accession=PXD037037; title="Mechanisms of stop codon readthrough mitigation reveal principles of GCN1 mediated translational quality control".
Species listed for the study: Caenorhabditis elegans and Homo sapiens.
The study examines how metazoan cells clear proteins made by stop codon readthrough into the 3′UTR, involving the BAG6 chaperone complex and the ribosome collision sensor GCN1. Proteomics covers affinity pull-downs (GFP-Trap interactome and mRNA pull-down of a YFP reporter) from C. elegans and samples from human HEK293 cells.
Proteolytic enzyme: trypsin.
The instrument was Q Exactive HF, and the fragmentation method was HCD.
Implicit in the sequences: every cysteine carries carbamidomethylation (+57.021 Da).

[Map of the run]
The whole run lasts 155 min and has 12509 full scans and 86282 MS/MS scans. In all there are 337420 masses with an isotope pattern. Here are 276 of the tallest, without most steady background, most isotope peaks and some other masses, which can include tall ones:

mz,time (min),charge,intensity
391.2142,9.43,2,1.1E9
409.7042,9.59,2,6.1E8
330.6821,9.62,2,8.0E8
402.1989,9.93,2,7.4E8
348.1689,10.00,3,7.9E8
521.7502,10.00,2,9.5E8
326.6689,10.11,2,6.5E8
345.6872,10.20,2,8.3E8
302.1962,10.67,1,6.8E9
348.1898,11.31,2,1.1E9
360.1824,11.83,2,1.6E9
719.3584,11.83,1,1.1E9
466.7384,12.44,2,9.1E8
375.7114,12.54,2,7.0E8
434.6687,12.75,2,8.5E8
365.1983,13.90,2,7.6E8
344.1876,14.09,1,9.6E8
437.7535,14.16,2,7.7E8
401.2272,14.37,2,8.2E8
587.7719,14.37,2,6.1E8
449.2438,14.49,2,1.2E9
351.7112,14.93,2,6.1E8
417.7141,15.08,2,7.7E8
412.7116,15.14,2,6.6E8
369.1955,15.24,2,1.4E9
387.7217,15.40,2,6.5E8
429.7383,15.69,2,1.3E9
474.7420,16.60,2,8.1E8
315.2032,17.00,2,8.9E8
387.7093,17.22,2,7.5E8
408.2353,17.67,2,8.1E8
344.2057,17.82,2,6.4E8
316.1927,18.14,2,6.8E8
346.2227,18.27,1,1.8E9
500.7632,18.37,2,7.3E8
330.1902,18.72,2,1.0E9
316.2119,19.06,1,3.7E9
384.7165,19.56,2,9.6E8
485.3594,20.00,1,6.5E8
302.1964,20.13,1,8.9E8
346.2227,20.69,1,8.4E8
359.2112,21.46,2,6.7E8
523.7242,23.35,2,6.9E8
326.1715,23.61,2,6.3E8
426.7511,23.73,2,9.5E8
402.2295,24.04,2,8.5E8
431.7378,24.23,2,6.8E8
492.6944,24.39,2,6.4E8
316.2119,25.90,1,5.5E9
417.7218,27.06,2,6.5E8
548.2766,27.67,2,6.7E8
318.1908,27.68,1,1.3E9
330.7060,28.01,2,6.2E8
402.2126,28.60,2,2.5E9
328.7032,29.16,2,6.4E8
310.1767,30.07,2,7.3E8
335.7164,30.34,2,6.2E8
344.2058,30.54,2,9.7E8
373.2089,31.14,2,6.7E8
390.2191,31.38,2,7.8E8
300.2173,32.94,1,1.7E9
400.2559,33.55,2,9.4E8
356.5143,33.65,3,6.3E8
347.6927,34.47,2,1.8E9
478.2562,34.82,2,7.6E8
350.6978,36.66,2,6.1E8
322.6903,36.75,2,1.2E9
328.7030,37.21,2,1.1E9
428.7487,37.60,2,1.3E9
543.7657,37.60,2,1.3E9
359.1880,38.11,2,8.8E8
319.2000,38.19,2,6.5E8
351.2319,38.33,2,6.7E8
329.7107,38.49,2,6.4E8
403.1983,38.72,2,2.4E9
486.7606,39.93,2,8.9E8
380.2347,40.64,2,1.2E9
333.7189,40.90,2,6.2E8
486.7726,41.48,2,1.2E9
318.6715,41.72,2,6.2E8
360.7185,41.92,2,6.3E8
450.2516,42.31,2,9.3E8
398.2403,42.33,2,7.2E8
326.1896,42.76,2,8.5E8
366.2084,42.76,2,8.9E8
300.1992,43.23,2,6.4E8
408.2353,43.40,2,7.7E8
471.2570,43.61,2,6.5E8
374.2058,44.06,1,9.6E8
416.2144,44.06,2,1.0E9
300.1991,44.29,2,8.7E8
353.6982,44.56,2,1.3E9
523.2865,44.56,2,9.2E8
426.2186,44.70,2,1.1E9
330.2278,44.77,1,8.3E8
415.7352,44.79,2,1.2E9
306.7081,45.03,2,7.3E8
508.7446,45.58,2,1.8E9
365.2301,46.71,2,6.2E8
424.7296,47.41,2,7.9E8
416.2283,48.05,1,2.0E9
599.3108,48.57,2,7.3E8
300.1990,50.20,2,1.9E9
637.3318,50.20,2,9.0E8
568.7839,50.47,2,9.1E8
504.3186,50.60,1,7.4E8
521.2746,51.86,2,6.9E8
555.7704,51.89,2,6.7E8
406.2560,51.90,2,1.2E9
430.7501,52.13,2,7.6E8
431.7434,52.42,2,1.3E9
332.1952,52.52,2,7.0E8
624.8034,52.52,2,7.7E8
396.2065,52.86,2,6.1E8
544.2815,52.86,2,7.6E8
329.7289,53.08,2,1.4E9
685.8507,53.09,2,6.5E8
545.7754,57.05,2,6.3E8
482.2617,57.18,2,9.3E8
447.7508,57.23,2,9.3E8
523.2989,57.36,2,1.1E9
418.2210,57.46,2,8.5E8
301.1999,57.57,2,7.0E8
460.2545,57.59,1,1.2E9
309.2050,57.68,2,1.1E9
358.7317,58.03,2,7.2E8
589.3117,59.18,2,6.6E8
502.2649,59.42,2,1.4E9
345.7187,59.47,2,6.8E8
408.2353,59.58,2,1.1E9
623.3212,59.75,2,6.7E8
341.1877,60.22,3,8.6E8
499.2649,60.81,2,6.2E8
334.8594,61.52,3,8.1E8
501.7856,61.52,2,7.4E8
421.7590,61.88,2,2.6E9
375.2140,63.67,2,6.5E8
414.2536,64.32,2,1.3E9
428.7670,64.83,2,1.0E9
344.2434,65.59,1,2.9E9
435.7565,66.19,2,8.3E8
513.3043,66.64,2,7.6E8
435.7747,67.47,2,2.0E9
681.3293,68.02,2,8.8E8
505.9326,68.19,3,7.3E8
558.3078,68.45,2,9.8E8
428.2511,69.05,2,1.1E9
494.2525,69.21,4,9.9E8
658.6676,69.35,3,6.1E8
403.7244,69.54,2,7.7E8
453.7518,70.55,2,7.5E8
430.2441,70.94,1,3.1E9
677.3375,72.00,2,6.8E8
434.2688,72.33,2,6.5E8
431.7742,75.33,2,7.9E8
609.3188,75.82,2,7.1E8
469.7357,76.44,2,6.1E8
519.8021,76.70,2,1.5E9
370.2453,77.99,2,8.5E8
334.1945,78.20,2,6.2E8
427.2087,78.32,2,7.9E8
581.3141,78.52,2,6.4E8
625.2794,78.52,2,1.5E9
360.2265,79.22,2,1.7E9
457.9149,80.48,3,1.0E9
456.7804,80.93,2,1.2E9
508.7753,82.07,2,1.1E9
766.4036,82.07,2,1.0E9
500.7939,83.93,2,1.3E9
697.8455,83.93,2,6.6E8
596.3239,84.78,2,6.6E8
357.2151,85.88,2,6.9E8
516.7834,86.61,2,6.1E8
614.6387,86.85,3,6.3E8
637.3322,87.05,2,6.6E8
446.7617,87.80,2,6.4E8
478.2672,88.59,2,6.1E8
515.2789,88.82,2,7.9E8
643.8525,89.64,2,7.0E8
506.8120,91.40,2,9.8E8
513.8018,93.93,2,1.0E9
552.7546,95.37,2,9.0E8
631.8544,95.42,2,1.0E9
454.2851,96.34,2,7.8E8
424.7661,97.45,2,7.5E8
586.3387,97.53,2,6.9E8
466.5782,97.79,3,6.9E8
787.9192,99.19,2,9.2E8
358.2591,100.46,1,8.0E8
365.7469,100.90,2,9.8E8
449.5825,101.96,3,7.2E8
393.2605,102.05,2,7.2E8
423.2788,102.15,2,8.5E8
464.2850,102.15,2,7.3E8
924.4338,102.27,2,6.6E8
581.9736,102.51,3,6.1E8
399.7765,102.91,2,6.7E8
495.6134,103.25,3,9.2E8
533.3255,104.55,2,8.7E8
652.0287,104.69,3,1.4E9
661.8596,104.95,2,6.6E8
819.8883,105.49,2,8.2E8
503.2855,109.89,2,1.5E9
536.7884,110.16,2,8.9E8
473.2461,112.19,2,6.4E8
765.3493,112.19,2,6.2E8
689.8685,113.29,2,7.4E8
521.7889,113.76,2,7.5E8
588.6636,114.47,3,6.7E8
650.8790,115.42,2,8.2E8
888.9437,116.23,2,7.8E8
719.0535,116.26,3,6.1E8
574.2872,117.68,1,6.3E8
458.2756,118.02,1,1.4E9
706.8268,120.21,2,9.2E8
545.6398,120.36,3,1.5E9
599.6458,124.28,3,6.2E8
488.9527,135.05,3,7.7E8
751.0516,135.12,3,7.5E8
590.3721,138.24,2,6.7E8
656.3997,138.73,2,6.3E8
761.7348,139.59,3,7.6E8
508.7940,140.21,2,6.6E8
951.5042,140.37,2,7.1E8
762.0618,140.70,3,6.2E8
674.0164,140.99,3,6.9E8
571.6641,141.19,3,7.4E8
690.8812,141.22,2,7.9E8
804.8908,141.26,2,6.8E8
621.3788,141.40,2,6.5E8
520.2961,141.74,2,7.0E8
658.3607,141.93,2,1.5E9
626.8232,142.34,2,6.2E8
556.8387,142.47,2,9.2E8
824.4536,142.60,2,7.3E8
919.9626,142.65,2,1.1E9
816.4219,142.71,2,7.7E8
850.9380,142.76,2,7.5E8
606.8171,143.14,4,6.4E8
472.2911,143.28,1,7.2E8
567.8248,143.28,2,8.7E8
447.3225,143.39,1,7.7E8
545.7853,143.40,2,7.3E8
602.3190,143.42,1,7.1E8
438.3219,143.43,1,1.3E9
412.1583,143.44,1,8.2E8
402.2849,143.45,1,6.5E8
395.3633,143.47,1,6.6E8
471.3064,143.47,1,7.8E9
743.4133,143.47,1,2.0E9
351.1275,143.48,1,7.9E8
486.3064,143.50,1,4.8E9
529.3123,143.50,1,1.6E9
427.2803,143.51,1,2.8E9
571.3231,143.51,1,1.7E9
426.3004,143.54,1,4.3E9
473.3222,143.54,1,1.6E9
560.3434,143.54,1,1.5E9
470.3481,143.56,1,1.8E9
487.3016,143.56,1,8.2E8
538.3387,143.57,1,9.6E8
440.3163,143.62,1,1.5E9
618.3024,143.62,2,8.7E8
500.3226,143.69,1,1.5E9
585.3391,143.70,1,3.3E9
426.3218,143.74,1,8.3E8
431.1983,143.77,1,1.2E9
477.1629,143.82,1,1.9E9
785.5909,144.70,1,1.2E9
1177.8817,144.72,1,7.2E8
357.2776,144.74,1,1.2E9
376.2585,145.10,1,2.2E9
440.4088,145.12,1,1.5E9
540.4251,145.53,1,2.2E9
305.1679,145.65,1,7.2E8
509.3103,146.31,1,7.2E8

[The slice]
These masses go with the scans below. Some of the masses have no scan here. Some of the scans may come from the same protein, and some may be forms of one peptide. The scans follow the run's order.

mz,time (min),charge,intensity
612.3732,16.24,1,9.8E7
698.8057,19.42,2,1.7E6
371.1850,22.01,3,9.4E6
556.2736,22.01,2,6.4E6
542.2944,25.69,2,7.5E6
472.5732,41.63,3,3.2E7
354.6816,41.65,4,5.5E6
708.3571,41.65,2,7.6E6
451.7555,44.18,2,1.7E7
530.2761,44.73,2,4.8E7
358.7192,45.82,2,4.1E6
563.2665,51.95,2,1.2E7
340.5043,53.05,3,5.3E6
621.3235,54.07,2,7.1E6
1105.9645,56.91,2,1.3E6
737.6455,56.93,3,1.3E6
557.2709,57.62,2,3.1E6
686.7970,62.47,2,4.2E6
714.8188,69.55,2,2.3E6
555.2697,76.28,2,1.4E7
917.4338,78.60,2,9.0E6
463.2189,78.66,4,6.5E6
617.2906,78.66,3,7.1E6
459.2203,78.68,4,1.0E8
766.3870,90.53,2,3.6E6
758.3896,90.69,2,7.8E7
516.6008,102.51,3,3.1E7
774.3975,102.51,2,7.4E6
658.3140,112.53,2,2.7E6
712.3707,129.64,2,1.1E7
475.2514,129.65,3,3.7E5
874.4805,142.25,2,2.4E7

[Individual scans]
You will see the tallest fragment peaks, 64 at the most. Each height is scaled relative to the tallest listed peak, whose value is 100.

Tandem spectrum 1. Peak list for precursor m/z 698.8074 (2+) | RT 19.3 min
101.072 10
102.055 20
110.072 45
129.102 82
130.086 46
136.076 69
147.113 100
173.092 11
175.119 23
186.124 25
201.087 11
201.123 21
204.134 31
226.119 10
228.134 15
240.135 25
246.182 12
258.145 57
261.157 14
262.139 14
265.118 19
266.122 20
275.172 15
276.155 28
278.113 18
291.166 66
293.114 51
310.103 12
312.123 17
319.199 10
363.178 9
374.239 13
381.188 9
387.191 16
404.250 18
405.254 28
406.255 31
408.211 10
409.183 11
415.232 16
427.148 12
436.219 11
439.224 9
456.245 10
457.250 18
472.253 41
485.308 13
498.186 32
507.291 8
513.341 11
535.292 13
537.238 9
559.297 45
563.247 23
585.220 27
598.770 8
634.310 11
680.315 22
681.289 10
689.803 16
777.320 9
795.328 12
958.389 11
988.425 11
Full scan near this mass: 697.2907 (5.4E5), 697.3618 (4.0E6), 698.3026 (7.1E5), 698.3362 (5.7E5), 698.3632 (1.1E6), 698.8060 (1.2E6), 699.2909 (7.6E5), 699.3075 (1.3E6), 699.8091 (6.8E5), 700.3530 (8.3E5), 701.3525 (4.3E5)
Interpreted peaks: y1 +K at 147.113, y2 +E at 276.155, y3 +Y at 439.224, y7 at 988.425, y8++ +H at 563.247, y9++ +A at 598.770, b2 +EA at 201.087, b4 +AH at 409.183, b5 +Q at 537.238, b7 +EE at 795.328, b8 +Y at 958.389, y1-H2O at 129.102, y1-NH3 at 130.086, y2-H2O at 258.145, b7-H2O at 777.320, a1 at 102.055, a2 at 173.092, a4 at 381.188, prec-H2O++ at 689.803, internal-EEYY at 585.220, immonium Q at 101.072, immonium H at 110.072, immonium Y at 136.076
Top candidate: EAAHQEEYYEK (0.99)
Protein: protein-disulfide reductase (C30H6.8, Q9XVR3)

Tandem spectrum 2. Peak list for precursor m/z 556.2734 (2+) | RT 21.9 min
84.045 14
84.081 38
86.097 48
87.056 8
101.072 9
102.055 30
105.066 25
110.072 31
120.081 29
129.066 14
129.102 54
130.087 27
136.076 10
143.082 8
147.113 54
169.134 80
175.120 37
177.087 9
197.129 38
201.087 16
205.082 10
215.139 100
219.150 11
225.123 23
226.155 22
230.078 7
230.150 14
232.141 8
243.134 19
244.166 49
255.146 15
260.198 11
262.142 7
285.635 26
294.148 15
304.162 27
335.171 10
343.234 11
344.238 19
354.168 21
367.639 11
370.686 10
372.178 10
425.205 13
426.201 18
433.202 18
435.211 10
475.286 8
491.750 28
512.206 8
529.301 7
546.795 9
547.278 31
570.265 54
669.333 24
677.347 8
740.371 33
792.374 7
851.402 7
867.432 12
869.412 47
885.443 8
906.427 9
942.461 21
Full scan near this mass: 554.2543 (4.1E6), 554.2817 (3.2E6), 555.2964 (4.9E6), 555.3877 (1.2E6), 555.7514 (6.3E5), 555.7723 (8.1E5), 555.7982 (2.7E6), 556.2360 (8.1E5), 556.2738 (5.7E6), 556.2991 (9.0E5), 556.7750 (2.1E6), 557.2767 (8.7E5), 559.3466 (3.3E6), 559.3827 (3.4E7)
Interpreted peaks: y1 +R at 175.120, y2 +E at 304.162, y3 +E at 433.202, y4 +H at 570.265, y4++ at 285.635, y5 +V at 669.333, y5++ at 335.171, y6 +A at 740.371, y6++ at 370.686, y7 +E at 869.412, y7++ at 435.211, y8++ +I at 491.750, b2 +EI at 243.134, b3 +E at 372.178, y7-H2O at 851.402, y7-H2O++ at 426.201, b2-H2O at 225.123, b3-H2O at 354.168, b4-H2O at 425.205, a1 at 102.055, a2 at 215.139, internal-EA at 201.087, immonium E-H2O at 84.045, immonium L/I at 86.097, immonium H at 110.072
Top candidate: EIEAVHEER (0.99)
Protein: Amyloid-beta-like protein (apl-1, Q10651)

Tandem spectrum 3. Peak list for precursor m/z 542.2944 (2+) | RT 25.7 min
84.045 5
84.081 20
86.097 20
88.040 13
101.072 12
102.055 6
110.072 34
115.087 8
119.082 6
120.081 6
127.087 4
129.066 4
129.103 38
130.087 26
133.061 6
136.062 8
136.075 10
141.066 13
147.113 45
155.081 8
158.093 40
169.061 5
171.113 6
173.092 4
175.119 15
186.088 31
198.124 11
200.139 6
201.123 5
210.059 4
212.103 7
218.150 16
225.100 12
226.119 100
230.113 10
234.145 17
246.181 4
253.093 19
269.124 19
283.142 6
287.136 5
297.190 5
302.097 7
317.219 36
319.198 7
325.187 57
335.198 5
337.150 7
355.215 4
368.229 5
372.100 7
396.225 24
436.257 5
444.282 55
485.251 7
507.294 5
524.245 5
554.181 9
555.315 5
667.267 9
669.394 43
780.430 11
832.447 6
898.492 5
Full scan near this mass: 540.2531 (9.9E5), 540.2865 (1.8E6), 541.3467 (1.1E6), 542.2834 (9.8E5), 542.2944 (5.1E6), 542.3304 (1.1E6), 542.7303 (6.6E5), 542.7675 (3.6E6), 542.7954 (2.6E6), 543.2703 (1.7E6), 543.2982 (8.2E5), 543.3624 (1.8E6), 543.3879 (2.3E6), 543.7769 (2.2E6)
Interpreted peaks: y1 +K at 147.113, y2 +S at 234.145, y4 +PL at 444.282, y6 +PQ at 669.394, y6++ at 335.198, y8 +TQ at 898.492, b2 +NA at 186.088, b3 +T at 287.136, y1-H2O at 129.103, y1-NH3 at 130.087, y5-NH3 at 555.315, y7-NH3 at 780.430, b2-NH3 at 169.061, b3-H2O at 269.124, a2 at 158.093, internal-PQPL at 436.257, immonium Q-NH3 at 84.045, immonium K-NH3 at 84.081, immonium L/I at 86.097, immonium Q at 101.072
Top candidate: NATQPQPLSK (0.99)
Protein: Sideroflexin-5 (sfxn-5, Q5FC79)

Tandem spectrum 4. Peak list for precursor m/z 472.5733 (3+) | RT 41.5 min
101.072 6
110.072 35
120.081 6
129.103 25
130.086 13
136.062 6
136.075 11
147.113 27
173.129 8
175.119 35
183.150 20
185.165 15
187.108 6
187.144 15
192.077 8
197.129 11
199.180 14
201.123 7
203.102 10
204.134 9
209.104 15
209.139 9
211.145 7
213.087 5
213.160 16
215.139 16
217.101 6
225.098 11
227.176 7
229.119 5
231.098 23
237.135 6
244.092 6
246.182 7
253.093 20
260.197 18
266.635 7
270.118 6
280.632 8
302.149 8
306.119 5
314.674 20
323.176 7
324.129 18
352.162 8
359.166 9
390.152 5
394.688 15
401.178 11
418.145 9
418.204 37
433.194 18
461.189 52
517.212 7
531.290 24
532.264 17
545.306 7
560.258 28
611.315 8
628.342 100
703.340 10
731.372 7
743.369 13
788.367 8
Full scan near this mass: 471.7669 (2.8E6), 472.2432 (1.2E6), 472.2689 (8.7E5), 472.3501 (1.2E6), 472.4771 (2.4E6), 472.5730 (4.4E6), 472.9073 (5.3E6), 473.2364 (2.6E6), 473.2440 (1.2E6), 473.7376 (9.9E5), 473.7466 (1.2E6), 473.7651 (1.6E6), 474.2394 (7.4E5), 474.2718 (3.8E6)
Interpreted peaks: y1 +R at 175.119, y3 +NE at 418.204, y4 +I at 531.290, y5 +P at 628.342, y5++ at 314.674, y6 +D at 743.369, b2 +AH at 209.104, b3 +D at 324.129, b4 +H at 461.189, b4++ at 231.098, b5 +V at 560.258, b5++ at 280.632, b7 +ID at 788.367, b7++ at 394.688, y3-NH3 at 401.178, y5-NH3 at 611.315, b3-H2O at 306.119, a4 at 433.194, a5 at 532.264, internal-PI-CO at 183.150, internal-VI-CO at 185.165, internal-ID-CO at 201.123, internal-HV-CO at 209.139, internal-PI at 211.145, internal-DP at 213.087, internal-VI at 213.160, internal-HD-CO at 225.098, internal-ID at 229.119, internal-HV at 237.135, internal-NE at 244.092, internal-HD at 253.093, internal-DHV at 352.162, internal-HDH at 390.152, immonium H at 110.072
Top candidate: AHDHVIDPINER (0.99)
Protein: Perilipin-1 homolog (plin-1, A8WHP8)

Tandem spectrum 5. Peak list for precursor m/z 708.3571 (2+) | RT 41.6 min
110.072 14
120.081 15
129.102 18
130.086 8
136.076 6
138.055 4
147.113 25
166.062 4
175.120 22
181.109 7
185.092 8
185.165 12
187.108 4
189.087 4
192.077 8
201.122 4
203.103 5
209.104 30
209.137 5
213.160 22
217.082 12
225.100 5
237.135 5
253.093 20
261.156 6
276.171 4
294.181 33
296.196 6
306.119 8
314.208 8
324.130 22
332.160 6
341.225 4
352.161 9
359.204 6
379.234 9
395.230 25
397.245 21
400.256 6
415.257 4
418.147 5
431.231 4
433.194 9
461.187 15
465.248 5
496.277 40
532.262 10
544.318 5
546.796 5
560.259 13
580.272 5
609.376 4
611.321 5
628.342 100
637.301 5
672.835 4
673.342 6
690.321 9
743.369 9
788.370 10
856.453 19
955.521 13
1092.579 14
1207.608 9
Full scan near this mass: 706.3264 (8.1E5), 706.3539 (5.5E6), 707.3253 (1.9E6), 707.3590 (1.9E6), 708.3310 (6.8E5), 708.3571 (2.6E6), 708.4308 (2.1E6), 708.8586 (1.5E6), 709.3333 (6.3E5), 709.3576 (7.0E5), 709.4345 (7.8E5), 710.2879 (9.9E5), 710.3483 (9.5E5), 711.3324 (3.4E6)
The same neutral mass as scan 4, in a different charge state and at about the same time. Recurring here: scan 4's b2, b3, b4, b5, b7, y1, y5 and y6.
Interpreted peaks: y1 +R at 175.120, y5 at 628.342, y6 +D at 743.369, y7 +I at 856.453, y8 +V at 955.521, y9 +H at 1092.579, y9++ at 546.796, y10 +D at 1207.608, y11++ +H at 672.835, b2 +AH at 209.104, b3 +D at 324.130, b4 +H at 461.187, b5 +V at 560.259, b6 +I at 673.342, b7 +D at 788.370, y5-NH3 at 611.321, b3-H2O at 306.119, a2 at 181.109, a4 at 433.194, a5 at 532.262, internal-VI-CO at 185.165, internal-VI at 213.160, internal-HD-CO at 225.100, internal-HV at 237.135, internal-HD at 253.093, internal-DHV at 352.161, internal-DHVI at 465.248, immonium H at 110.072
Top candidate: AHDHVIDPINER (0.99)
Protein: Perilipin-1 homolog (plin-1, A8WHP8)

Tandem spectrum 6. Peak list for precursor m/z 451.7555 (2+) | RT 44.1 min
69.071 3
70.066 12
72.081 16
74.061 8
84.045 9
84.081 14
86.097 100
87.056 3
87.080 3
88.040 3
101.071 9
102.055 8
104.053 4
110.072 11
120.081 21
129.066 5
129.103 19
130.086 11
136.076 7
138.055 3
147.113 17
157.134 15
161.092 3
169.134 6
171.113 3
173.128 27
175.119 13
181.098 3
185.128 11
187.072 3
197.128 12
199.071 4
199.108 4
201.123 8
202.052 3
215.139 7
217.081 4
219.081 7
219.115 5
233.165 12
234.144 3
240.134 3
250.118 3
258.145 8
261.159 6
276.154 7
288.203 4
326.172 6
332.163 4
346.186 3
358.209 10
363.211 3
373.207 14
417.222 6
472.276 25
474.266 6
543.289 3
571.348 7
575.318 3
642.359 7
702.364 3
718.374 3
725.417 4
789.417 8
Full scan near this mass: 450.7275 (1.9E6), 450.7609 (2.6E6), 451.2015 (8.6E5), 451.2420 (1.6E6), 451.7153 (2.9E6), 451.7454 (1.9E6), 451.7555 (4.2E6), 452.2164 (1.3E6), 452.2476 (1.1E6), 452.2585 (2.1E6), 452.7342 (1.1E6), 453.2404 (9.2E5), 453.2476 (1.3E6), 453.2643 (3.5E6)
Interpreted peaks: y1 +K at 147.113, y2 +E at 276.154, y4 +PV at 472.276, y5 +V at 571.348, y6 +M[Oxidation] at 718.374, y7 +A at 789.417, b2 +IA at 185.128, b3 +M[Oxidation] at 332.163, y1-H2O at 129.103, y1-NH3 at 130.086, y2-H2O at 258.145, y7-CH4SO at 725.417, a2 at 157.134, internal-VP-CO at 169.134, internal-VP at 197.128, internal-AM[Oxidation] at 219.081, internal-PVE at 326.172, immonium P at 70.066, immonium V at 72.081, immonium E-H2O at 84.045, immonium K-NH3 at 84.081, immonium L/I at 86.097, immonium E at 102.055, immonium M at 104.053
Top candidate: IAM[Oxidation]VPVEK (0.99)
Protein: Perilipin-1 homolog (plin-1, A8WHP8)

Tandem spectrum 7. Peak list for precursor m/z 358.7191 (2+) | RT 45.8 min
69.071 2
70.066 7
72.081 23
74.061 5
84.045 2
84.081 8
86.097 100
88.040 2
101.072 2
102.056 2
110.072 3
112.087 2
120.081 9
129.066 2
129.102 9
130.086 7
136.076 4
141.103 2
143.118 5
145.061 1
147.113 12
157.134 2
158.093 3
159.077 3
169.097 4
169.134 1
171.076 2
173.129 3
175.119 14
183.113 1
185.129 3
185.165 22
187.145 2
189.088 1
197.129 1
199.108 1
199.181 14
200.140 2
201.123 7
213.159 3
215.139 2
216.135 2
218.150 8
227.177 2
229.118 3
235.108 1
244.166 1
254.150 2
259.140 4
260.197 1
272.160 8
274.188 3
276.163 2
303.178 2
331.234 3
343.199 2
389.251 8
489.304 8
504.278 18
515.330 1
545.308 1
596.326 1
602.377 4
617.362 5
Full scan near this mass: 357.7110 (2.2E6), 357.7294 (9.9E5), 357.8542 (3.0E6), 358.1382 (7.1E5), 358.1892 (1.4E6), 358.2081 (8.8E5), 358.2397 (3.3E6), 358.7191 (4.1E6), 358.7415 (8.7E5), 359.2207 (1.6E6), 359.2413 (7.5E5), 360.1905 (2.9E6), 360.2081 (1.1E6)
Interpreted peaks: no ion series assigned
Top candidate: not identified

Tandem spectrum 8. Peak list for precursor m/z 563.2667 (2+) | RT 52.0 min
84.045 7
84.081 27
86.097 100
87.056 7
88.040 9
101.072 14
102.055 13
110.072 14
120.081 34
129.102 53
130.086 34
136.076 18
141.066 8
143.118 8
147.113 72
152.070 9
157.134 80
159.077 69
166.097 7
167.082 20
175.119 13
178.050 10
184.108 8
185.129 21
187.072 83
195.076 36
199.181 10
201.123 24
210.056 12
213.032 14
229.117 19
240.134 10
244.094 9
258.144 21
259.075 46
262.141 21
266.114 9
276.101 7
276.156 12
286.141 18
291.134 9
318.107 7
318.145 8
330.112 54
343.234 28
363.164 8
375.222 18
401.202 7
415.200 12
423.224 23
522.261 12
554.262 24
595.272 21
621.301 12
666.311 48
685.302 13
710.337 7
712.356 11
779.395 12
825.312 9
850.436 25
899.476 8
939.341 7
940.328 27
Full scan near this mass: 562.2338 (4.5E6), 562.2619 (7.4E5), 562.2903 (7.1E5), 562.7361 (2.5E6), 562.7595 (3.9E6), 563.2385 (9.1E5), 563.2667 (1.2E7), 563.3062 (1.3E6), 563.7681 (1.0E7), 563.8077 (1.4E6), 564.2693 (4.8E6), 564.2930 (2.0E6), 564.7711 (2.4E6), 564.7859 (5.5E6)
Interpreted peaks: y1 +K at 147.113, y2 +E at 276.156, y3 +F at 423.224, y5 +GD at 595.272, y6 +A at 666.311, y7 +I at 779.395, y8 +A at 850.436, b2 +QM[Oxidation] at 276.101, y1-H2O at 129.102, y1-NH3 at 130.086, y2-H2O at 258.144, b2-NH3 at 259.075, b3-NH3 at 330.112, b7-H2O at 685.302, a1 at 101.072, prec-H2O++ at 554.262, internal-AGD at 244.094, immonium E-H2O at 84.045, immonium K-NH3 at 84.081, immonium L/I at 86.097, immonium D at 88.040, immonium E at 102.055, immonium F at 120.081
Top candidate: QM[Oxidation]AIAGDFEK (0.99)
Protein: Aspartate--tRNA ligase, cytoplasmic (dars-1, Q03577)

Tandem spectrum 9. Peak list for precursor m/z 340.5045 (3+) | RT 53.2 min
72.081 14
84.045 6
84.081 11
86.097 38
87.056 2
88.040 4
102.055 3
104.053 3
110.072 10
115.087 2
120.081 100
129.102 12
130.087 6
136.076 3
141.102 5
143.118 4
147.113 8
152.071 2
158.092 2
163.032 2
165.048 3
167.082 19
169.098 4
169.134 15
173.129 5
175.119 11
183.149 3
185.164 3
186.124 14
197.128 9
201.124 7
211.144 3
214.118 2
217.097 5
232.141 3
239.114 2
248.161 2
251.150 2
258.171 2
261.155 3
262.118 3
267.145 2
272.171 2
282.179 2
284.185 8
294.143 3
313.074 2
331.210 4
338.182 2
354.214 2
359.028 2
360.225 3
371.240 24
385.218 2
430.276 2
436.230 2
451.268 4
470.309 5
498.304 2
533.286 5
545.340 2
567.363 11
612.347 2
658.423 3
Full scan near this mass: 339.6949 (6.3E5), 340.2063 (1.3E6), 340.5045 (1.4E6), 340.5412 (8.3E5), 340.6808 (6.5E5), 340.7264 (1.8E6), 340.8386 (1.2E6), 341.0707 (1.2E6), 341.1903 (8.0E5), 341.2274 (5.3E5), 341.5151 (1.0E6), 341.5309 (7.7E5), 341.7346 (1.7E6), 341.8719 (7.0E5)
Interpreted peaks: y1 +K at 147.113, y2 +T at 248.161, y3 +H at 385.218, y4 +L at 498.304, y5 +N at 612.347, y1-H2O at 129.102, y1-NH3 at 130.087, a1 at 102.055, immonium E-H2O at 84.045, immonium K-NH3 at 84.081, immonium L/I at 86.097, immonium N at 87.056, immonium M at 104.053, immonium H at 110.072, immonium F at 120.081
Top candidate: EMFNLHTK (0.95)
Protein: Palmitoyltransferase (dhhc-1, O62144)

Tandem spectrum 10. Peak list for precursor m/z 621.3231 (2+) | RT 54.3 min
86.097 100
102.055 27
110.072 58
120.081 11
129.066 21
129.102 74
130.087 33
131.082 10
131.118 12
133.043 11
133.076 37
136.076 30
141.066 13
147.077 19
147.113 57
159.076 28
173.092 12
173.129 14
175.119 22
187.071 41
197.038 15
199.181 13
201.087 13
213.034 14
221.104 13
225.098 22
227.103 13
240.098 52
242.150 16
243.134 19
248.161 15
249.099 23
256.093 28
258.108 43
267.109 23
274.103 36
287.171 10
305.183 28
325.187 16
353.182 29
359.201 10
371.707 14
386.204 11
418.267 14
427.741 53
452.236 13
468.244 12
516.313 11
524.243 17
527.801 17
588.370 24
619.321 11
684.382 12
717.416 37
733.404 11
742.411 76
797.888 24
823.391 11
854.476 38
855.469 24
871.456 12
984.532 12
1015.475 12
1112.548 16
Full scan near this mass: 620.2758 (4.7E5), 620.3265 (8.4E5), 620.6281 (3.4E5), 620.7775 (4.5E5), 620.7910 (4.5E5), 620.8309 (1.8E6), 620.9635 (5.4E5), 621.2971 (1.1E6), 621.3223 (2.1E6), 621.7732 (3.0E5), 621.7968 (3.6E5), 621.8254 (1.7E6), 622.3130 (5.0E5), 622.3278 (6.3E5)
Interpreted peaks: y1 +K at 147.113, y4 +LQQ at 516.313, y6 +PE at 742.411, y6++ at 371.707, y7 +E at 871.456, y8 +L at 984.532, b2 +EQ at 258.108, y1-H2O at 129.102, y1-NH3 at 130.087, y3-NH3 at 386.204, b2-H2O at 240.098, b3-H2O at 353.182, a1 at 102.055, internal-QLEP at 468.244, immonium L/I at 86.097
Top candidate: EQLEPELQQK (0.99)
Protein: Sideroflexin-5 (sfxn-5, Q5FC79)

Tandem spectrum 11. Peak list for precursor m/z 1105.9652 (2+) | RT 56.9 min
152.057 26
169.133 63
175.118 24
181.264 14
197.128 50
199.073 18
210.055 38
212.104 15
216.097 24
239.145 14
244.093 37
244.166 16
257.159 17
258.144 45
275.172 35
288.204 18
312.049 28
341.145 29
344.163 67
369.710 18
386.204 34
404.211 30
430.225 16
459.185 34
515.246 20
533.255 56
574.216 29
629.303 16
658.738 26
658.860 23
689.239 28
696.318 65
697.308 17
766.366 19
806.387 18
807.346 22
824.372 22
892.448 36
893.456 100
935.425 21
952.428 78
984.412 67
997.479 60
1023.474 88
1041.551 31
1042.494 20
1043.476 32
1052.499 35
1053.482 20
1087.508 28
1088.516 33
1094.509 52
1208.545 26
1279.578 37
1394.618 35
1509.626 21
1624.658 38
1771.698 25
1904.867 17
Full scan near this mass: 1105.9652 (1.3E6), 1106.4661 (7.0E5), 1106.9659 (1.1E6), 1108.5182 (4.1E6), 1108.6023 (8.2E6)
Interpreted peaks: y2 +QK at 275.172, y3 +E at 404.211, y4 +E at 533.255, y5 +Y at 696.318, y6 +Q at 824.372, y7 +Q at 952.428, y8 +A at 1023.474, y9 +A at 1094.509, y10 +N at 1208.545, y11 +A at 1279.578, y12 +D at 1394.618, y13 +D at 1509.626, y14 +D at 1624.658, y15 +M[Oxidation] at 1771.698, y17++ +PV at 984.412, b2 +NE at 244.093, b3 +P at 341.145, y2-H2O at 257.159, y2-NH3 at 258.144, y3-H2O at 386.204, y4-H2O at 515.246, y6-NH3 at 807.346, y7-NH3 at 935.425, a2 at 216.097, internal-PV-CO at 169.133, internal-PV at 197.128, internal-PVM[Oxidation] at 344.163, internal-PVM[Oxidation]D at 459.185, internal-PVM[Oxidation]DD at 574.216, internal-PVM[Oxidation]DDD at 689.239
Top candidate: NEPVM[Oxidation]DDDANAAQQYEEQK (0.99)
Protein: Eukaryotic translation initiation factor 3 subunit H (eif-3.H, O01974)

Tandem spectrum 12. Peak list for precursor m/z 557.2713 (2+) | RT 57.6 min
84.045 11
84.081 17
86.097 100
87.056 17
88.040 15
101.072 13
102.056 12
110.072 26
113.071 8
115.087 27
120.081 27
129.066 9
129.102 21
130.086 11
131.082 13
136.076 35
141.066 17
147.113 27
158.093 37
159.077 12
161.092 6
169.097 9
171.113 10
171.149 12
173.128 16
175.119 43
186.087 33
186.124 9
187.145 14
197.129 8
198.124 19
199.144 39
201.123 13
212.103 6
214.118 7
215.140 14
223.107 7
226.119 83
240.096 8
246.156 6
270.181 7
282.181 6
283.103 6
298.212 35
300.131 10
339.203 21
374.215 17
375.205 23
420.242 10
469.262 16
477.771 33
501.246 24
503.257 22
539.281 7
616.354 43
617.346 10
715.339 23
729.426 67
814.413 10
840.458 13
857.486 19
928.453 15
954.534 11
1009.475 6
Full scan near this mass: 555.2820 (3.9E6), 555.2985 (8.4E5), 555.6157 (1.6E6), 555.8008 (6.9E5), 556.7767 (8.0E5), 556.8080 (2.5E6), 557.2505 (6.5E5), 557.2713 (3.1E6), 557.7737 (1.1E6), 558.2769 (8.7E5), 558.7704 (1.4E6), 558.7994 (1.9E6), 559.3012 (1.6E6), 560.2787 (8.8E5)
Interpreted peaks: y1 +R at 175.119, y3 +YY at 501.246, y5 +VD at 715.339, y6 +V at 814.413, y7 +N at 928.453, b2 +NA at 186.087, b3 +N at 300.131, b3-NH3 at 283.103, a1 at 87.056, a2 at 158.093, immonium D at 88.040, immonium Y at 136.076
Top candidate: NANVVDYYR (0.99)
Protein: VWFA domain-containing protein (CELE_T14B4.3, Q22482)

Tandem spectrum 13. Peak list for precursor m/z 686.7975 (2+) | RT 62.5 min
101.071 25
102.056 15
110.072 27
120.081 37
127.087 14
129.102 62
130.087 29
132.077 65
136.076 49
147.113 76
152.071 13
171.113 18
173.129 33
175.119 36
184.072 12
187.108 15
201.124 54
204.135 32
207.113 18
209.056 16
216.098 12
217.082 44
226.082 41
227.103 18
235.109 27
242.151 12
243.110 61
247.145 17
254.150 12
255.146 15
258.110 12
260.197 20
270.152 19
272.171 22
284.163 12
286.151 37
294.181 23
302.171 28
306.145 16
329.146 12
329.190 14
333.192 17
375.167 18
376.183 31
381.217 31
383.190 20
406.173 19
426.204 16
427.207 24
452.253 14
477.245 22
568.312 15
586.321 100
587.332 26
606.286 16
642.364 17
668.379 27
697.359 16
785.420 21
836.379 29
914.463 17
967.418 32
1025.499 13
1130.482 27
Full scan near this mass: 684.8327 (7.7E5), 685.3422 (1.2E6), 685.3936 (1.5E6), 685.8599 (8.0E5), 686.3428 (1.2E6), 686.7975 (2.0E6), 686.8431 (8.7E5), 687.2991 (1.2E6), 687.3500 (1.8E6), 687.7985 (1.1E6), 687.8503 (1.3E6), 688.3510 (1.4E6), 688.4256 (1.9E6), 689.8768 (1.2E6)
Interpreted peaks: y1 +K at 147.113, y2 +W at 333.192, y4 +GS at 477.245, y5 +E at 606.286, y7 +TE at 836.379, y8 +M at 967.418, y9 +Y at 1130.482, b2 +NQ at 243.110, b3 +Y at 406.173, y1-H2O at 129.102, y1-NH3 at 130.087, b2-NH3 at 226.082, immonium Q at 101.071, immonium E at 102.056, immonium Y at 136.076
Top candidate: NQYMTEEGSWK (0.99)
Protein: Amyloid-beta-like protein (apl-1, Q10651)

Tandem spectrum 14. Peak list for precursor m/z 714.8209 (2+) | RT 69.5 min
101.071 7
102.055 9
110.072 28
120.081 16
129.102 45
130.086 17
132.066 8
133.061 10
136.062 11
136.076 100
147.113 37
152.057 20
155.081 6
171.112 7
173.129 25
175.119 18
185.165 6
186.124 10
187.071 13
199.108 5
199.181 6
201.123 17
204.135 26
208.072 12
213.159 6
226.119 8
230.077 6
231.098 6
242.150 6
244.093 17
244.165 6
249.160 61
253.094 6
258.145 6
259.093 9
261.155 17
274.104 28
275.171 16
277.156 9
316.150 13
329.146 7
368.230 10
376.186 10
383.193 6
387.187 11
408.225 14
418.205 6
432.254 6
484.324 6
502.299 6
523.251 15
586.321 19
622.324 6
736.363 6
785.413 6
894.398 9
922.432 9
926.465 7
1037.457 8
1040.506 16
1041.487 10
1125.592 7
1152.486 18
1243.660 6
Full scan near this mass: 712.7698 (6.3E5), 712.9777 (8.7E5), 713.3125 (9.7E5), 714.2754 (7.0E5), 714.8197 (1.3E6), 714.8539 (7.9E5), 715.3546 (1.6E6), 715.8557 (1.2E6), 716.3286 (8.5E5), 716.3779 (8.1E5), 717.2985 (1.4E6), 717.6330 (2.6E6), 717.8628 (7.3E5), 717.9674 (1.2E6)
Interpreted peaks: y1 +K at 147.113, y2 +N at 261.155, y3 +F at 408.225, y4 +D at 523.251, y5 +V at 622.324, y6 +N at 736.363, y8 +GE at 922.432, y9 +D at 1037.457, y10 +D at 1152.486, b2 +LY at 277.156, y1-H2O at 129.102, y1-NH3 at 130.086, a2 at 249.160, internal-NVD at 329.146, immonium E at 102.055, immonium F at 120.081, immonium Y at 136.076
Top candidate: LYDDGENVDFNK (0.99)
Protein: Palmitoyltransferase (dhhc-1, O62144)

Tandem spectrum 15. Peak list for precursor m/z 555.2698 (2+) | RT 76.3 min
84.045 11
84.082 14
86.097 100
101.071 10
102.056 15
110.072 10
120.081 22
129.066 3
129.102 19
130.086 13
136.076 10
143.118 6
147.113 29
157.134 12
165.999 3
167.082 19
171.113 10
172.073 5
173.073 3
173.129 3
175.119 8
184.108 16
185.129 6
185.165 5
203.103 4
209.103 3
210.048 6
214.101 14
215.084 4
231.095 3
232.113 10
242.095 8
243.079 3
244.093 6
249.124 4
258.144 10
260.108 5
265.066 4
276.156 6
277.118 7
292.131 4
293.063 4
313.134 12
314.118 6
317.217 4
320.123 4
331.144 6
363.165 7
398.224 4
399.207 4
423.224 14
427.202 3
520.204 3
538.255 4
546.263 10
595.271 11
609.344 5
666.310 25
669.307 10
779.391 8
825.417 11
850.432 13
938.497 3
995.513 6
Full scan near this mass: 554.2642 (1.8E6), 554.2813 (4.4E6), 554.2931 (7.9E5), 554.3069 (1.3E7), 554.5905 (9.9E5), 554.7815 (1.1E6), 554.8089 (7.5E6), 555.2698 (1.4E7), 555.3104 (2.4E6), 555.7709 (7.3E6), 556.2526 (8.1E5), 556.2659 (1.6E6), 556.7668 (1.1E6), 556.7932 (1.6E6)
Against scan 8, this peptide measures about 15.99 Da lighter. Recurring here: scan 8's y1, y2, y3, y5, y6, y7 and y8. Moved by the same mass: scan 8's b2 to 260.108.
Interpreted peaks: y1 +K at 147.113, y2 +E at 276.156, y3 +F at 423.224, y4 +D at 538.255, y5 +G at 595.271, y6 +A at 666.310, y7 +I at 779.391, y8 +A at 850.432, b2 +QM at 260.108, b3 +A at 331.144, y1-H2O at 129.102, y1-NH3 at 130.086, y2-H2O at 258.144, b2-H2O at 242.095, b2-NH3 at 243.079, b3-H2O at 313.134, b3-NH3 at 314.118, b4-NH3 at 427.202, b7-H2O at 669.307, a1 at 101.071, a2 at 232.113, prec-H2O++ at 546.263, internal-AG at 129.066, internal-AI-CO at 157.134, internal-AI at 185.129, internal-AGD at 244.093, internal-FE-CO at 249.124, internal-FE at 277.118, internal-GDF at 320.123, immonium E-H2O at 84.045, immonium K-NH3 at 84.082, immonium L/I at 86.097, immonium E at 102.056, immonium F at 120.081
Top candidate: QMAIAGDFEK (0.99)
Protein: Aspartate--tRNA ligase, cytoplasmic (dars-1, Q03577)

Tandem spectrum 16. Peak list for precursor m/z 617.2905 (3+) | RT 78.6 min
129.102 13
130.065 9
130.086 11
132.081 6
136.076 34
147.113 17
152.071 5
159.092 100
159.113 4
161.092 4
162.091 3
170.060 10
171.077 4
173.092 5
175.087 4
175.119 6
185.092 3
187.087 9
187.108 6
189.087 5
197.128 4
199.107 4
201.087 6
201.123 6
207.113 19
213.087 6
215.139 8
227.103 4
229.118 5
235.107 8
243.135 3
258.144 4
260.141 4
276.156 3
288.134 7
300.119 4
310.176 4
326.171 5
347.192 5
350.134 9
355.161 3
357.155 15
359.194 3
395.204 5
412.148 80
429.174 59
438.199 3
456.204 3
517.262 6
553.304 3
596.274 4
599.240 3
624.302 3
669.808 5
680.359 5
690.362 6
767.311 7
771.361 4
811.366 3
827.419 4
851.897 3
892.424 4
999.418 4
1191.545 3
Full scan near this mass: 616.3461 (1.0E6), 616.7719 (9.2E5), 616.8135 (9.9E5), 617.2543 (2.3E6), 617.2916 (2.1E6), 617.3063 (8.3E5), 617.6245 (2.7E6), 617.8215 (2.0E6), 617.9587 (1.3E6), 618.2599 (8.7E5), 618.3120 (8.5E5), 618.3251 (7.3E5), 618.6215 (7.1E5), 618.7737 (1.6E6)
Interpreted peaks: y1 +K at 147.113, y2 +Y at 310.176, y6 at 811.366, y14++ at 851.897, b2 +FS at 235.107, b3 +D at 350.134, b6 +ALR at 690.362, b7 +H at 827.419, b12++ at 669.808, y1-H2O at 129.102, y1-NH3 at 130.086, a2 at 207.113, internal-PDS at 300.119, immonium Y at 136.076, immonium W at 159.092
Top candidate: FSDALRHPDSPDW[Oxidation]YK (0.70)
Protein: Cytochrome oxidase c subunit VIb (cox-6b, Q9BL34), if the peptide is right

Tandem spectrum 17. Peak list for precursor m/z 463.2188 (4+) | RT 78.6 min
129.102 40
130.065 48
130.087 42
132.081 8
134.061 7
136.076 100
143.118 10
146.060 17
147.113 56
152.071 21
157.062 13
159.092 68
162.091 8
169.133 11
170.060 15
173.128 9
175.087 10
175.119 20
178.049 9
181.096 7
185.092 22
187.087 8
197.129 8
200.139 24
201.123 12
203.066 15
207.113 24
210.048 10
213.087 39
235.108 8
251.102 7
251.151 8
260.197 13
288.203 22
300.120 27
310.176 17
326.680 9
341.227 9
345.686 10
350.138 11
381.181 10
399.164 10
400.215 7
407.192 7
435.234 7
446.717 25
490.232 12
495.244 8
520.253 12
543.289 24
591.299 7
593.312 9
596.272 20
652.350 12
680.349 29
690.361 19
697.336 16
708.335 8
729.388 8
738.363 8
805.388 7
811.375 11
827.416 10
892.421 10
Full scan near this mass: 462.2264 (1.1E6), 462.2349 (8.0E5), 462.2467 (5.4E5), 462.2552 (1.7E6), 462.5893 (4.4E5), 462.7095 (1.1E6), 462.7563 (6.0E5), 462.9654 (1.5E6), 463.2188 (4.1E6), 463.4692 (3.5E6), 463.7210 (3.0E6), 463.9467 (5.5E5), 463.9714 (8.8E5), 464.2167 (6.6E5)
Interpreted peaks: y1 +K at 147.113, y2 +Y at 310.176, y6 at 811.375, b2 +FS at 235.108, b3 +D at 350.138, b6 +ALR at 690.361, b6++ at 345.686, b7 +H at 827.416, b9++ +PD at 520.253, y1-H2O at 129.102, y1-NH3 at 130.087, a2 at 207.113, internal-PDS at 300.120, immonium Y at 136.076, immonium W at 159.092
Top candidate: FSDALRHPDSPDW[Oxidation]YK (0.30) / FSDALRHPDSP[Oxidation]DWYK (0.10) / FSDALRHP[Oxidation]DSPDWYK (0.10)
Protein: Cytochrome oxidase c subunit VIb (cox-6b, Q9BL34), if the peptide is right

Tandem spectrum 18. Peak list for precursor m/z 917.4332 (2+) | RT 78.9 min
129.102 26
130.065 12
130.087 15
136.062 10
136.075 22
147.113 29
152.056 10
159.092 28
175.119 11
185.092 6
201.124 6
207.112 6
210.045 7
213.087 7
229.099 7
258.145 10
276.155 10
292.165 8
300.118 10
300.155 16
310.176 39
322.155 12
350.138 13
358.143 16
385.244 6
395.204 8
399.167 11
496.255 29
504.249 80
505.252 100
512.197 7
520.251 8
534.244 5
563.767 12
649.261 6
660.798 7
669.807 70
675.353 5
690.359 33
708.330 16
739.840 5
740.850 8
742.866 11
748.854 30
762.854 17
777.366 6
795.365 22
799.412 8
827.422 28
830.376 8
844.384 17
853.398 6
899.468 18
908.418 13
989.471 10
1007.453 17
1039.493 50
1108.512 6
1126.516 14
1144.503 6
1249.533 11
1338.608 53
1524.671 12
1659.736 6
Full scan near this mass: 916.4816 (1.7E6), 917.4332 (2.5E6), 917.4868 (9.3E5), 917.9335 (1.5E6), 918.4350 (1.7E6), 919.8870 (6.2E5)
Interpreted peaks: y1 +K at 147.113, y2 +Y at 310.176, y3 +W at 496.255, y5 +PD at 708.330, y6 +S at 795.365, y8 +PD at 1007.453, y9 +H at 1144.503, y12++ +ALR at 742.866, b3 +FSD at 350.138, b6 +ALR at 690.359, b7 +H at 827.422, b9 +PD at 1039.493, b9++ at 520.251, b10 +S at 1126.516, b10++ at 563.767, b12 +PD at 1338.608, b12++ at 669.807, b13 +W at 1524.671, b13++ at 762.854, b14++ +Y at 844.384, y1-H2O at 129.102, y1-NH3 at 130.087, y2-H2O at 292.165, y6-H2O at 777.366, b10-H2O at 1108.512, b12-H2O++ at 660.798, a2 at 207.112, prec-H2O++ at 908.418, internal-SP at 185.092, internal-PD at 213.087, internal-PDS at 300.118, internal-DAL at 300.155, internal-PDW at 399.167, internal-PDSPD at 512.197, immonium Y at 136.075, immonium W at 159.092
Top candidate: FSDALRHPDSPDWYK (0.99)
Protein: Cytochrome oxidase c subunit VIb (cox-6b, Q9BL34)

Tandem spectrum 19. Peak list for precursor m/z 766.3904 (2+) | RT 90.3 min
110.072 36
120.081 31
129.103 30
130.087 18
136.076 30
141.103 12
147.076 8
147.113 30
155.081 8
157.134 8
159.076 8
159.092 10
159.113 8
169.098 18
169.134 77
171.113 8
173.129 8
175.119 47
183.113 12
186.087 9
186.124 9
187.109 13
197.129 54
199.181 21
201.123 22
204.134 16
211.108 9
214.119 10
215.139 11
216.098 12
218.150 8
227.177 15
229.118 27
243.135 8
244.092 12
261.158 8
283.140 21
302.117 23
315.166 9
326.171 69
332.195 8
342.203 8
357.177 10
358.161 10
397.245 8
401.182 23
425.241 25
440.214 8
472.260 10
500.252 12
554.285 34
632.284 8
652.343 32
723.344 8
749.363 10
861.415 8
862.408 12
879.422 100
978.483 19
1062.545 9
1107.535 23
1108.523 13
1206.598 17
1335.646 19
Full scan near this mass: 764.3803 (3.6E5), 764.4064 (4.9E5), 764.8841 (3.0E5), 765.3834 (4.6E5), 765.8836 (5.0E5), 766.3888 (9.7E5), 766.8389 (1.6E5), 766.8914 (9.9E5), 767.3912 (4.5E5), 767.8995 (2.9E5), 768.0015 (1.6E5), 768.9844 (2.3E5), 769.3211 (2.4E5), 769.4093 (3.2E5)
Interpreted peaks: y1 +R at 175.119, y7 at 879.422, y7++ at 440.214, y8 +V at 978.483, y9 +E at 1107.535, y10 +V at 1206.598, y11 +E at 1335.646, b2 +PV at 197.129, b3 +E at 326.171, b4 +V at 425.241, b5 +E at 554.285, y7-H2O at 861.415, a2 at 169.134, a4 at 397.245, internal-P[Oxidation]P-CO at 183.113, internal-VE-CO at 201.123, internal-P[Oxidation]P at 211.108, internal-VE at 229.118, internal-EVE at 358.161, immonium Y at 136.076
Top candidate: PVEVEVP[Oxidation]PTTYER (0.40) / PVEVEVPP[Oxidation]TTYER (0.35)
Protein: Cytochrome oxidase c subunit VIb (cox-6b, Q9BL34), if the peptide is right

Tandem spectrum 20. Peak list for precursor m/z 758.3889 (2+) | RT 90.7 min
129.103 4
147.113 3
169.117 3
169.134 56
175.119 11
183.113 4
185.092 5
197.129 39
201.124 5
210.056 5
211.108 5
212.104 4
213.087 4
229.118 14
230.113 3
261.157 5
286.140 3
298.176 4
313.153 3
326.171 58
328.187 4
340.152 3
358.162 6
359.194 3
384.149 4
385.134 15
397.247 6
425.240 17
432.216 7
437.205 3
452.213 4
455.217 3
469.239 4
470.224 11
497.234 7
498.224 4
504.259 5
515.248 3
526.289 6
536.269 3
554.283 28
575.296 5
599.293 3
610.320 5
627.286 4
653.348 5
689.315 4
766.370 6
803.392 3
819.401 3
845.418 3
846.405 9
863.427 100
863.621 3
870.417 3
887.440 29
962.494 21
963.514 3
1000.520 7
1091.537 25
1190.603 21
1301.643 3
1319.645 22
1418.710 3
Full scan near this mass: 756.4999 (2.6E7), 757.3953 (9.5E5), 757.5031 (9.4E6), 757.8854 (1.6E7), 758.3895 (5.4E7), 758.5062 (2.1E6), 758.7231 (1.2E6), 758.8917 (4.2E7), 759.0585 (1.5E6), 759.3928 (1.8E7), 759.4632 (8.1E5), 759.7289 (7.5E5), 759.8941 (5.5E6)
Interpreted peaks: y1 +R at 175.119, y6 at 766.370, y7 +P at 863.427, y7++ at 432.216, y8 +V at 962.494, y9 +E at 1091.537, y10 +V at 1190.603, y11 +E at 1319.645, y12 +V at 1418.710, b2 +PV at 197.129, b3 +E at 326.171, b4 +V at 425.240, b5 +E at 554.283, b6 +V at 653.348, y7-H2O at 845.418, y7-NH3 at 846.405, y11-H2O at 1301.643, b5-H2O at 536.269, a2 at 169.134, a3 at 298.176, a4 at 397.247, a5 at 526.289, internal-VE-CO at 201.124, internal-VE-H2O at 211.108, internal-VE at 229.118, internal-VEV at 328.187, internal-EVE-H2O at 340.152, internal-EVE at 358.162, internal-PPTTYE at 689.315
Top candidate: PVEVEVPPTTYER (0.99)
Protein: Cytochrome oxidase c subunit VIb (cox-6b, Q9BL34)

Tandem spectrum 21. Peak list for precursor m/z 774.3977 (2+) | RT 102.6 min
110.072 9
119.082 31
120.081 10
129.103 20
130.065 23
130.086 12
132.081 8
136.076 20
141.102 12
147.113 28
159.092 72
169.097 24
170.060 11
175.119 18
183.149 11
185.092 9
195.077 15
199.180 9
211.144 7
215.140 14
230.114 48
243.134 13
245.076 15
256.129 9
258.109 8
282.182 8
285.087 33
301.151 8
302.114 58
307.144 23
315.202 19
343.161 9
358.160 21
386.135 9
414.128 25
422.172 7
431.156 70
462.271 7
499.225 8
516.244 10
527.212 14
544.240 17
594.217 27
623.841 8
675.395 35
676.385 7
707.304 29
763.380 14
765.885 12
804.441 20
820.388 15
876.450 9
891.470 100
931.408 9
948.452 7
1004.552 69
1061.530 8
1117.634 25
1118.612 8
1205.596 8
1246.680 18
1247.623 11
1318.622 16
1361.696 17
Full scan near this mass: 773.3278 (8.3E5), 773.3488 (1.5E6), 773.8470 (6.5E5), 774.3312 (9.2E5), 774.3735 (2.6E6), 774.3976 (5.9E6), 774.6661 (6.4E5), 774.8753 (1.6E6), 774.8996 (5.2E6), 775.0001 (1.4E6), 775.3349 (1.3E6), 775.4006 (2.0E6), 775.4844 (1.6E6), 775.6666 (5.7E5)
Interpreted peaks: y1 +K at 147.113, y3 +PA at 315.202, y4 +F at 462.271, y6 +GR at 675.395, y7 +E at 804.441, y8 +S at 891.470, y9 +L at 1004.552, y10 +L at 1117.634, y11 +E at 1246.680, y11++ at 623.841, y12 +D at 1361.696, b2 +WD at 302.114, b3 +E at 431.156, b4 +L at 544.240, y1-H2O at 129.103, y1-NH3 at 130.086, a4 at 516.244, prec-NH3++ at 765.885, internal-PA-CO at 141.102, internal-PA at 169.097, internal-EL-CO at 215.140, internal-EL at 243.134, internal-DE at 245.076, internal-DEL at 358.160, immonium F at 120.081, immonium W at 159.092
Top candidate: WDELLSEGRFPAK (0.99)
Protein: Cytochrome oxidase c subunit VIb (cox-6b, Q9BL34)
Apparently also in the isolation window: TQADALQILGDDCK [z=2] - b2 at 230.114, b3 at 301.151, y2 at 307.144, y3 at 422.172, y5 at 594.217, y6 at 707.304, y7 at 820.388, y8 at 948.452, y9 at 1061.530, y12 at 1318.622

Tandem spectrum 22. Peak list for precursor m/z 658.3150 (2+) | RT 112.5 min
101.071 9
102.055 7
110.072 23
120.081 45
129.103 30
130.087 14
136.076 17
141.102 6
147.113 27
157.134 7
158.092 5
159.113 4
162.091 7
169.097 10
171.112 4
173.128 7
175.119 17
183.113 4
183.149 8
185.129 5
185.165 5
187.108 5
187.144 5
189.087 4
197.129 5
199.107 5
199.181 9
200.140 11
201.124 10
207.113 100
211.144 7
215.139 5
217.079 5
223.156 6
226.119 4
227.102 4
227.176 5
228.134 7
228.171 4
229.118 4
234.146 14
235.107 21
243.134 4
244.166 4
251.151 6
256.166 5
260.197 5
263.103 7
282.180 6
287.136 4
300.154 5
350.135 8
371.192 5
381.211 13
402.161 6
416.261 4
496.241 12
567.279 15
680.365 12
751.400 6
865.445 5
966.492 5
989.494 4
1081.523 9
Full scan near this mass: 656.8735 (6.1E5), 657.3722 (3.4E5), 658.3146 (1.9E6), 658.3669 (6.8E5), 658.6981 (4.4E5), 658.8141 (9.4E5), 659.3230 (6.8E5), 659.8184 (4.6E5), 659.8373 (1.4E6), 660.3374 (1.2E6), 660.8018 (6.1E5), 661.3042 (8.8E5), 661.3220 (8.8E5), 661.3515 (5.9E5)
Interpreted peaks: y1 +K at 147.113, y2 +S at 234.146, y3 +F at 381.211, y4 +D at 496.241, y5 +A at 567.279, y6 +L at 680.365, y7 +A at 751.400, y8 +N at 865.445, y9 +T at 966.492, y10 +D at 1081.523, b2 +SF at 235.107, b3 +D at 350.135, y1-H2O at 129.103, y1-NH3 at 130.087, a2 at 207.113, internal-AL-CO at 157.134, internal-AL at 185.129, internal-ALA at 256.166, internal-FD at 263.103, internal-TNA at 287.136, internal-LAD at 300.154, internal-ALAD at 371.192, internal-DTNA at 402.161, immonium F at 120.081
Top candidate: SFDTNALADFSK (0.99)
Protein: Eukaryotic translation initiation factor 3 subunit H (eif-3.H, O01974)

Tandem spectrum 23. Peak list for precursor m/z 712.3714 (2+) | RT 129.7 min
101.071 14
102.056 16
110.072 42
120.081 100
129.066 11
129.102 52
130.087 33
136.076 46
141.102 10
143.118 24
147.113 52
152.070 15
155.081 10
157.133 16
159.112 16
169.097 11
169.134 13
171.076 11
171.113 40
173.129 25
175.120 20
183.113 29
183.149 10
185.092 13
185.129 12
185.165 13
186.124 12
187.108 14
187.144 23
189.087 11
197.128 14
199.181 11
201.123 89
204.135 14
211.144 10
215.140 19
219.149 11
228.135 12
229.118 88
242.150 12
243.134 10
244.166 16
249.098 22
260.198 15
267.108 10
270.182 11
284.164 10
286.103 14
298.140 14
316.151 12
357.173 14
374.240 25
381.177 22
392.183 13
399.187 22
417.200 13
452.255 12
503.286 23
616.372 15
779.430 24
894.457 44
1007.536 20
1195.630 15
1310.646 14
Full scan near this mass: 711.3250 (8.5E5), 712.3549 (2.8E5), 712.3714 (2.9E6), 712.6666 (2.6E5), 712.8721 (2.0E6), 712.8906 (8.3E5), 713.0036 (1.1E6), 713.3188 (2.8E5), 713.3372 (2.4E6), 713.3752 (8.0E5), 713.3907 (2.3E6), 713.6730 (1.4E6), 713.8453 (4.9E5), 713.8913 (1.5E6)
Interpreted peaks: y1 +K at 147.113, y2 +L at 260.198, y3 +N at 374.240, y4 +E at 503.286, y5 +L at 616.372, y6 +Y at 779.430, y7 +D at 894.457, y8 +I at 1007.536, y10 +ST at 1195.630, y11 +D at 1310.646, b2 +ID at 229.118, b3 +S at 316.151, b4 +T at 417.200, y1-H2O at 129.102, y1-NH3 at 130.087, b3-H2O at 298.140, b4-H2O at 399.187, a2 at 201.123, internal-ST-H2O at 171.076, internal-TI-CO at 187.144, internal-ST at 189.087, internal-TI-H2O at 197.128, internal-TI at 215.140, internal-NL at 228.135, internal-LE at 243.134, internal-IDY at 392.183, immonium E at 102.056, immonium Y at 136.076
Top candidate: IDSTIDYLENLK (0.99)
Protein: Perilipin-1 homolog (plin-1, A8WHP8)

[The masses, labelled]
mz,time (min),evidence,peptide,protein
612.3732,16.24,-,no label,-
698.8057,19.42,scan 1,EAAHQEEYYEK,C30H6.8
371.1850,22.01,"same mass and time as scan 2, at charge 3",EIEAVHEER,apl-1
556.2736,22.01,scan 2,EIEAVHEER,apl-1
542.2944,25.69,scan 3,NATQPQPLSK,sfxn-5
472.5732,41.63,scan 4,AHDHVIDPINER,plin-1
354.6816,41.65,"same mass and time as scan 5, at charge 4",AHDHVIDPINER,plin-1
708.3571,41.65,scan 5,AHDHVIDPINER,plin-1
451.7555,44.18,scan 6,IAM[Oxidation]VPVEK,plin-1
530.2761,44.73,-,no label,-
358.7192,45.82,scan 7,no label,-
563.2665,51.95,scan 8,QM[Oxidation]AIAGDFEK,dars-1
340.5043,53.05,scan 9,EMFNLHTK,dhhc-1
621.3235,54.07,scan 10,EQLEPELQQK,sfxn-5
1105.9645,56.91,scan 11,NEPVM[Oxidation]DDDANAAQQYEEQK,eif-3.H
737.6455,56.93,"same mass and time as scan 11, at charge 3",NEPVM[Oxidation]DDDANAAQQYEEQK,eif-3.H
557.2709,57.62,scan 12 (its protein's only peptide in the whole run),NANVVDYYR,VWFA domain-containing protein (Q22482) (rests on one peptide)
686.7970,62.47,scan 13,NQYMTEEGSWK,apl-1
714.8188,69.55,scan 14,LYDDGENVDFNK,dhhc-1
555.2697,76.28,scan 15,QMAIAGDFEK,dars-1
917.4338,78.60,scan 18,FSDALRHPDSPDWYK,cox-6b
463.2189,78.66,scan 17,FSDALRHPDSPDW[Oxidation]YK (only a guess),"cox-6b, if the peptide is right"
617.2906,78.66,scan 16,FSDALRHPDSPDW[Oxidation]YK (uncertain),"cox-6b, if the peptide is right"
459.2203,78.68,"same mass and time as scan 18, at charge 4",FSDALRHPDSPDWYK,cox-6b
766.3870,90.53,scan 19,PVEVEVP[Oxidation]PTTYER (only a guess),"cox-6b, if the peptide is right"
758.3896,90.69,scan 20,PVEVEVPPTTYER,cox-6b
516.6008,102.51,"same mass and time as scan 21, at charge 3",WDELLSEGRFPAK,cox-6b
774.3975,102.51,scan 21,WDELLSEGRFPAK,cox-6b
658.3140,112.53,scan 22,SFDTNALADFSK,eif-3.H
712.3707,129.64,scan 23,IDSTIDYLENLK,plin-1
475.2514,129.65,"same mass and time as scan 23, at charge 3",IDSTIDYLENLK,plin-1
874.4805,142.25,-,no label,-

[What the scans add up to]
- Scans 2 and 13: 2 peptides of Amyloid-beta-like protein (apl-1, Q10651). These scans cover residues 46-56 and 325-333 of its 686 residues.
- Scans 3 and 10: 2 peptides of Sideroflexin-5 (sfxn-5, Q5FC79). These scans cover residues 143-152 and 310-319 of its 331 residues.
- Scans 4, 5, 6 and 23: 3 peptides of Perilipin-1 homolog (plin-1, A8WHP8). These scans cover residues 174-181, 235-246 and 336-347 of its 418 residues.
- Scans 9 and 14: 2 peptides of Palmitoyltransferase (dhhc-1, O62144). These scans cover residues 4-15 and 286-293 of its 295 residues.
- Scans 11 and 22: 2 peptides of Eukaryotic translation initiation factor 3 subunit H (eif-3.H, O01974). These scans cover residues 71-89 and 318-329 of its 365 residues.
- Scans 18, 20 and 21: 3 peptides of Cytochrome oxidase c subunit VIb (cox-6b, Q9BL34). These scans cover residues 2-14, 22-36 and 106-118 of its 121 residues. Scans 16, 17 and 19 may belong here too.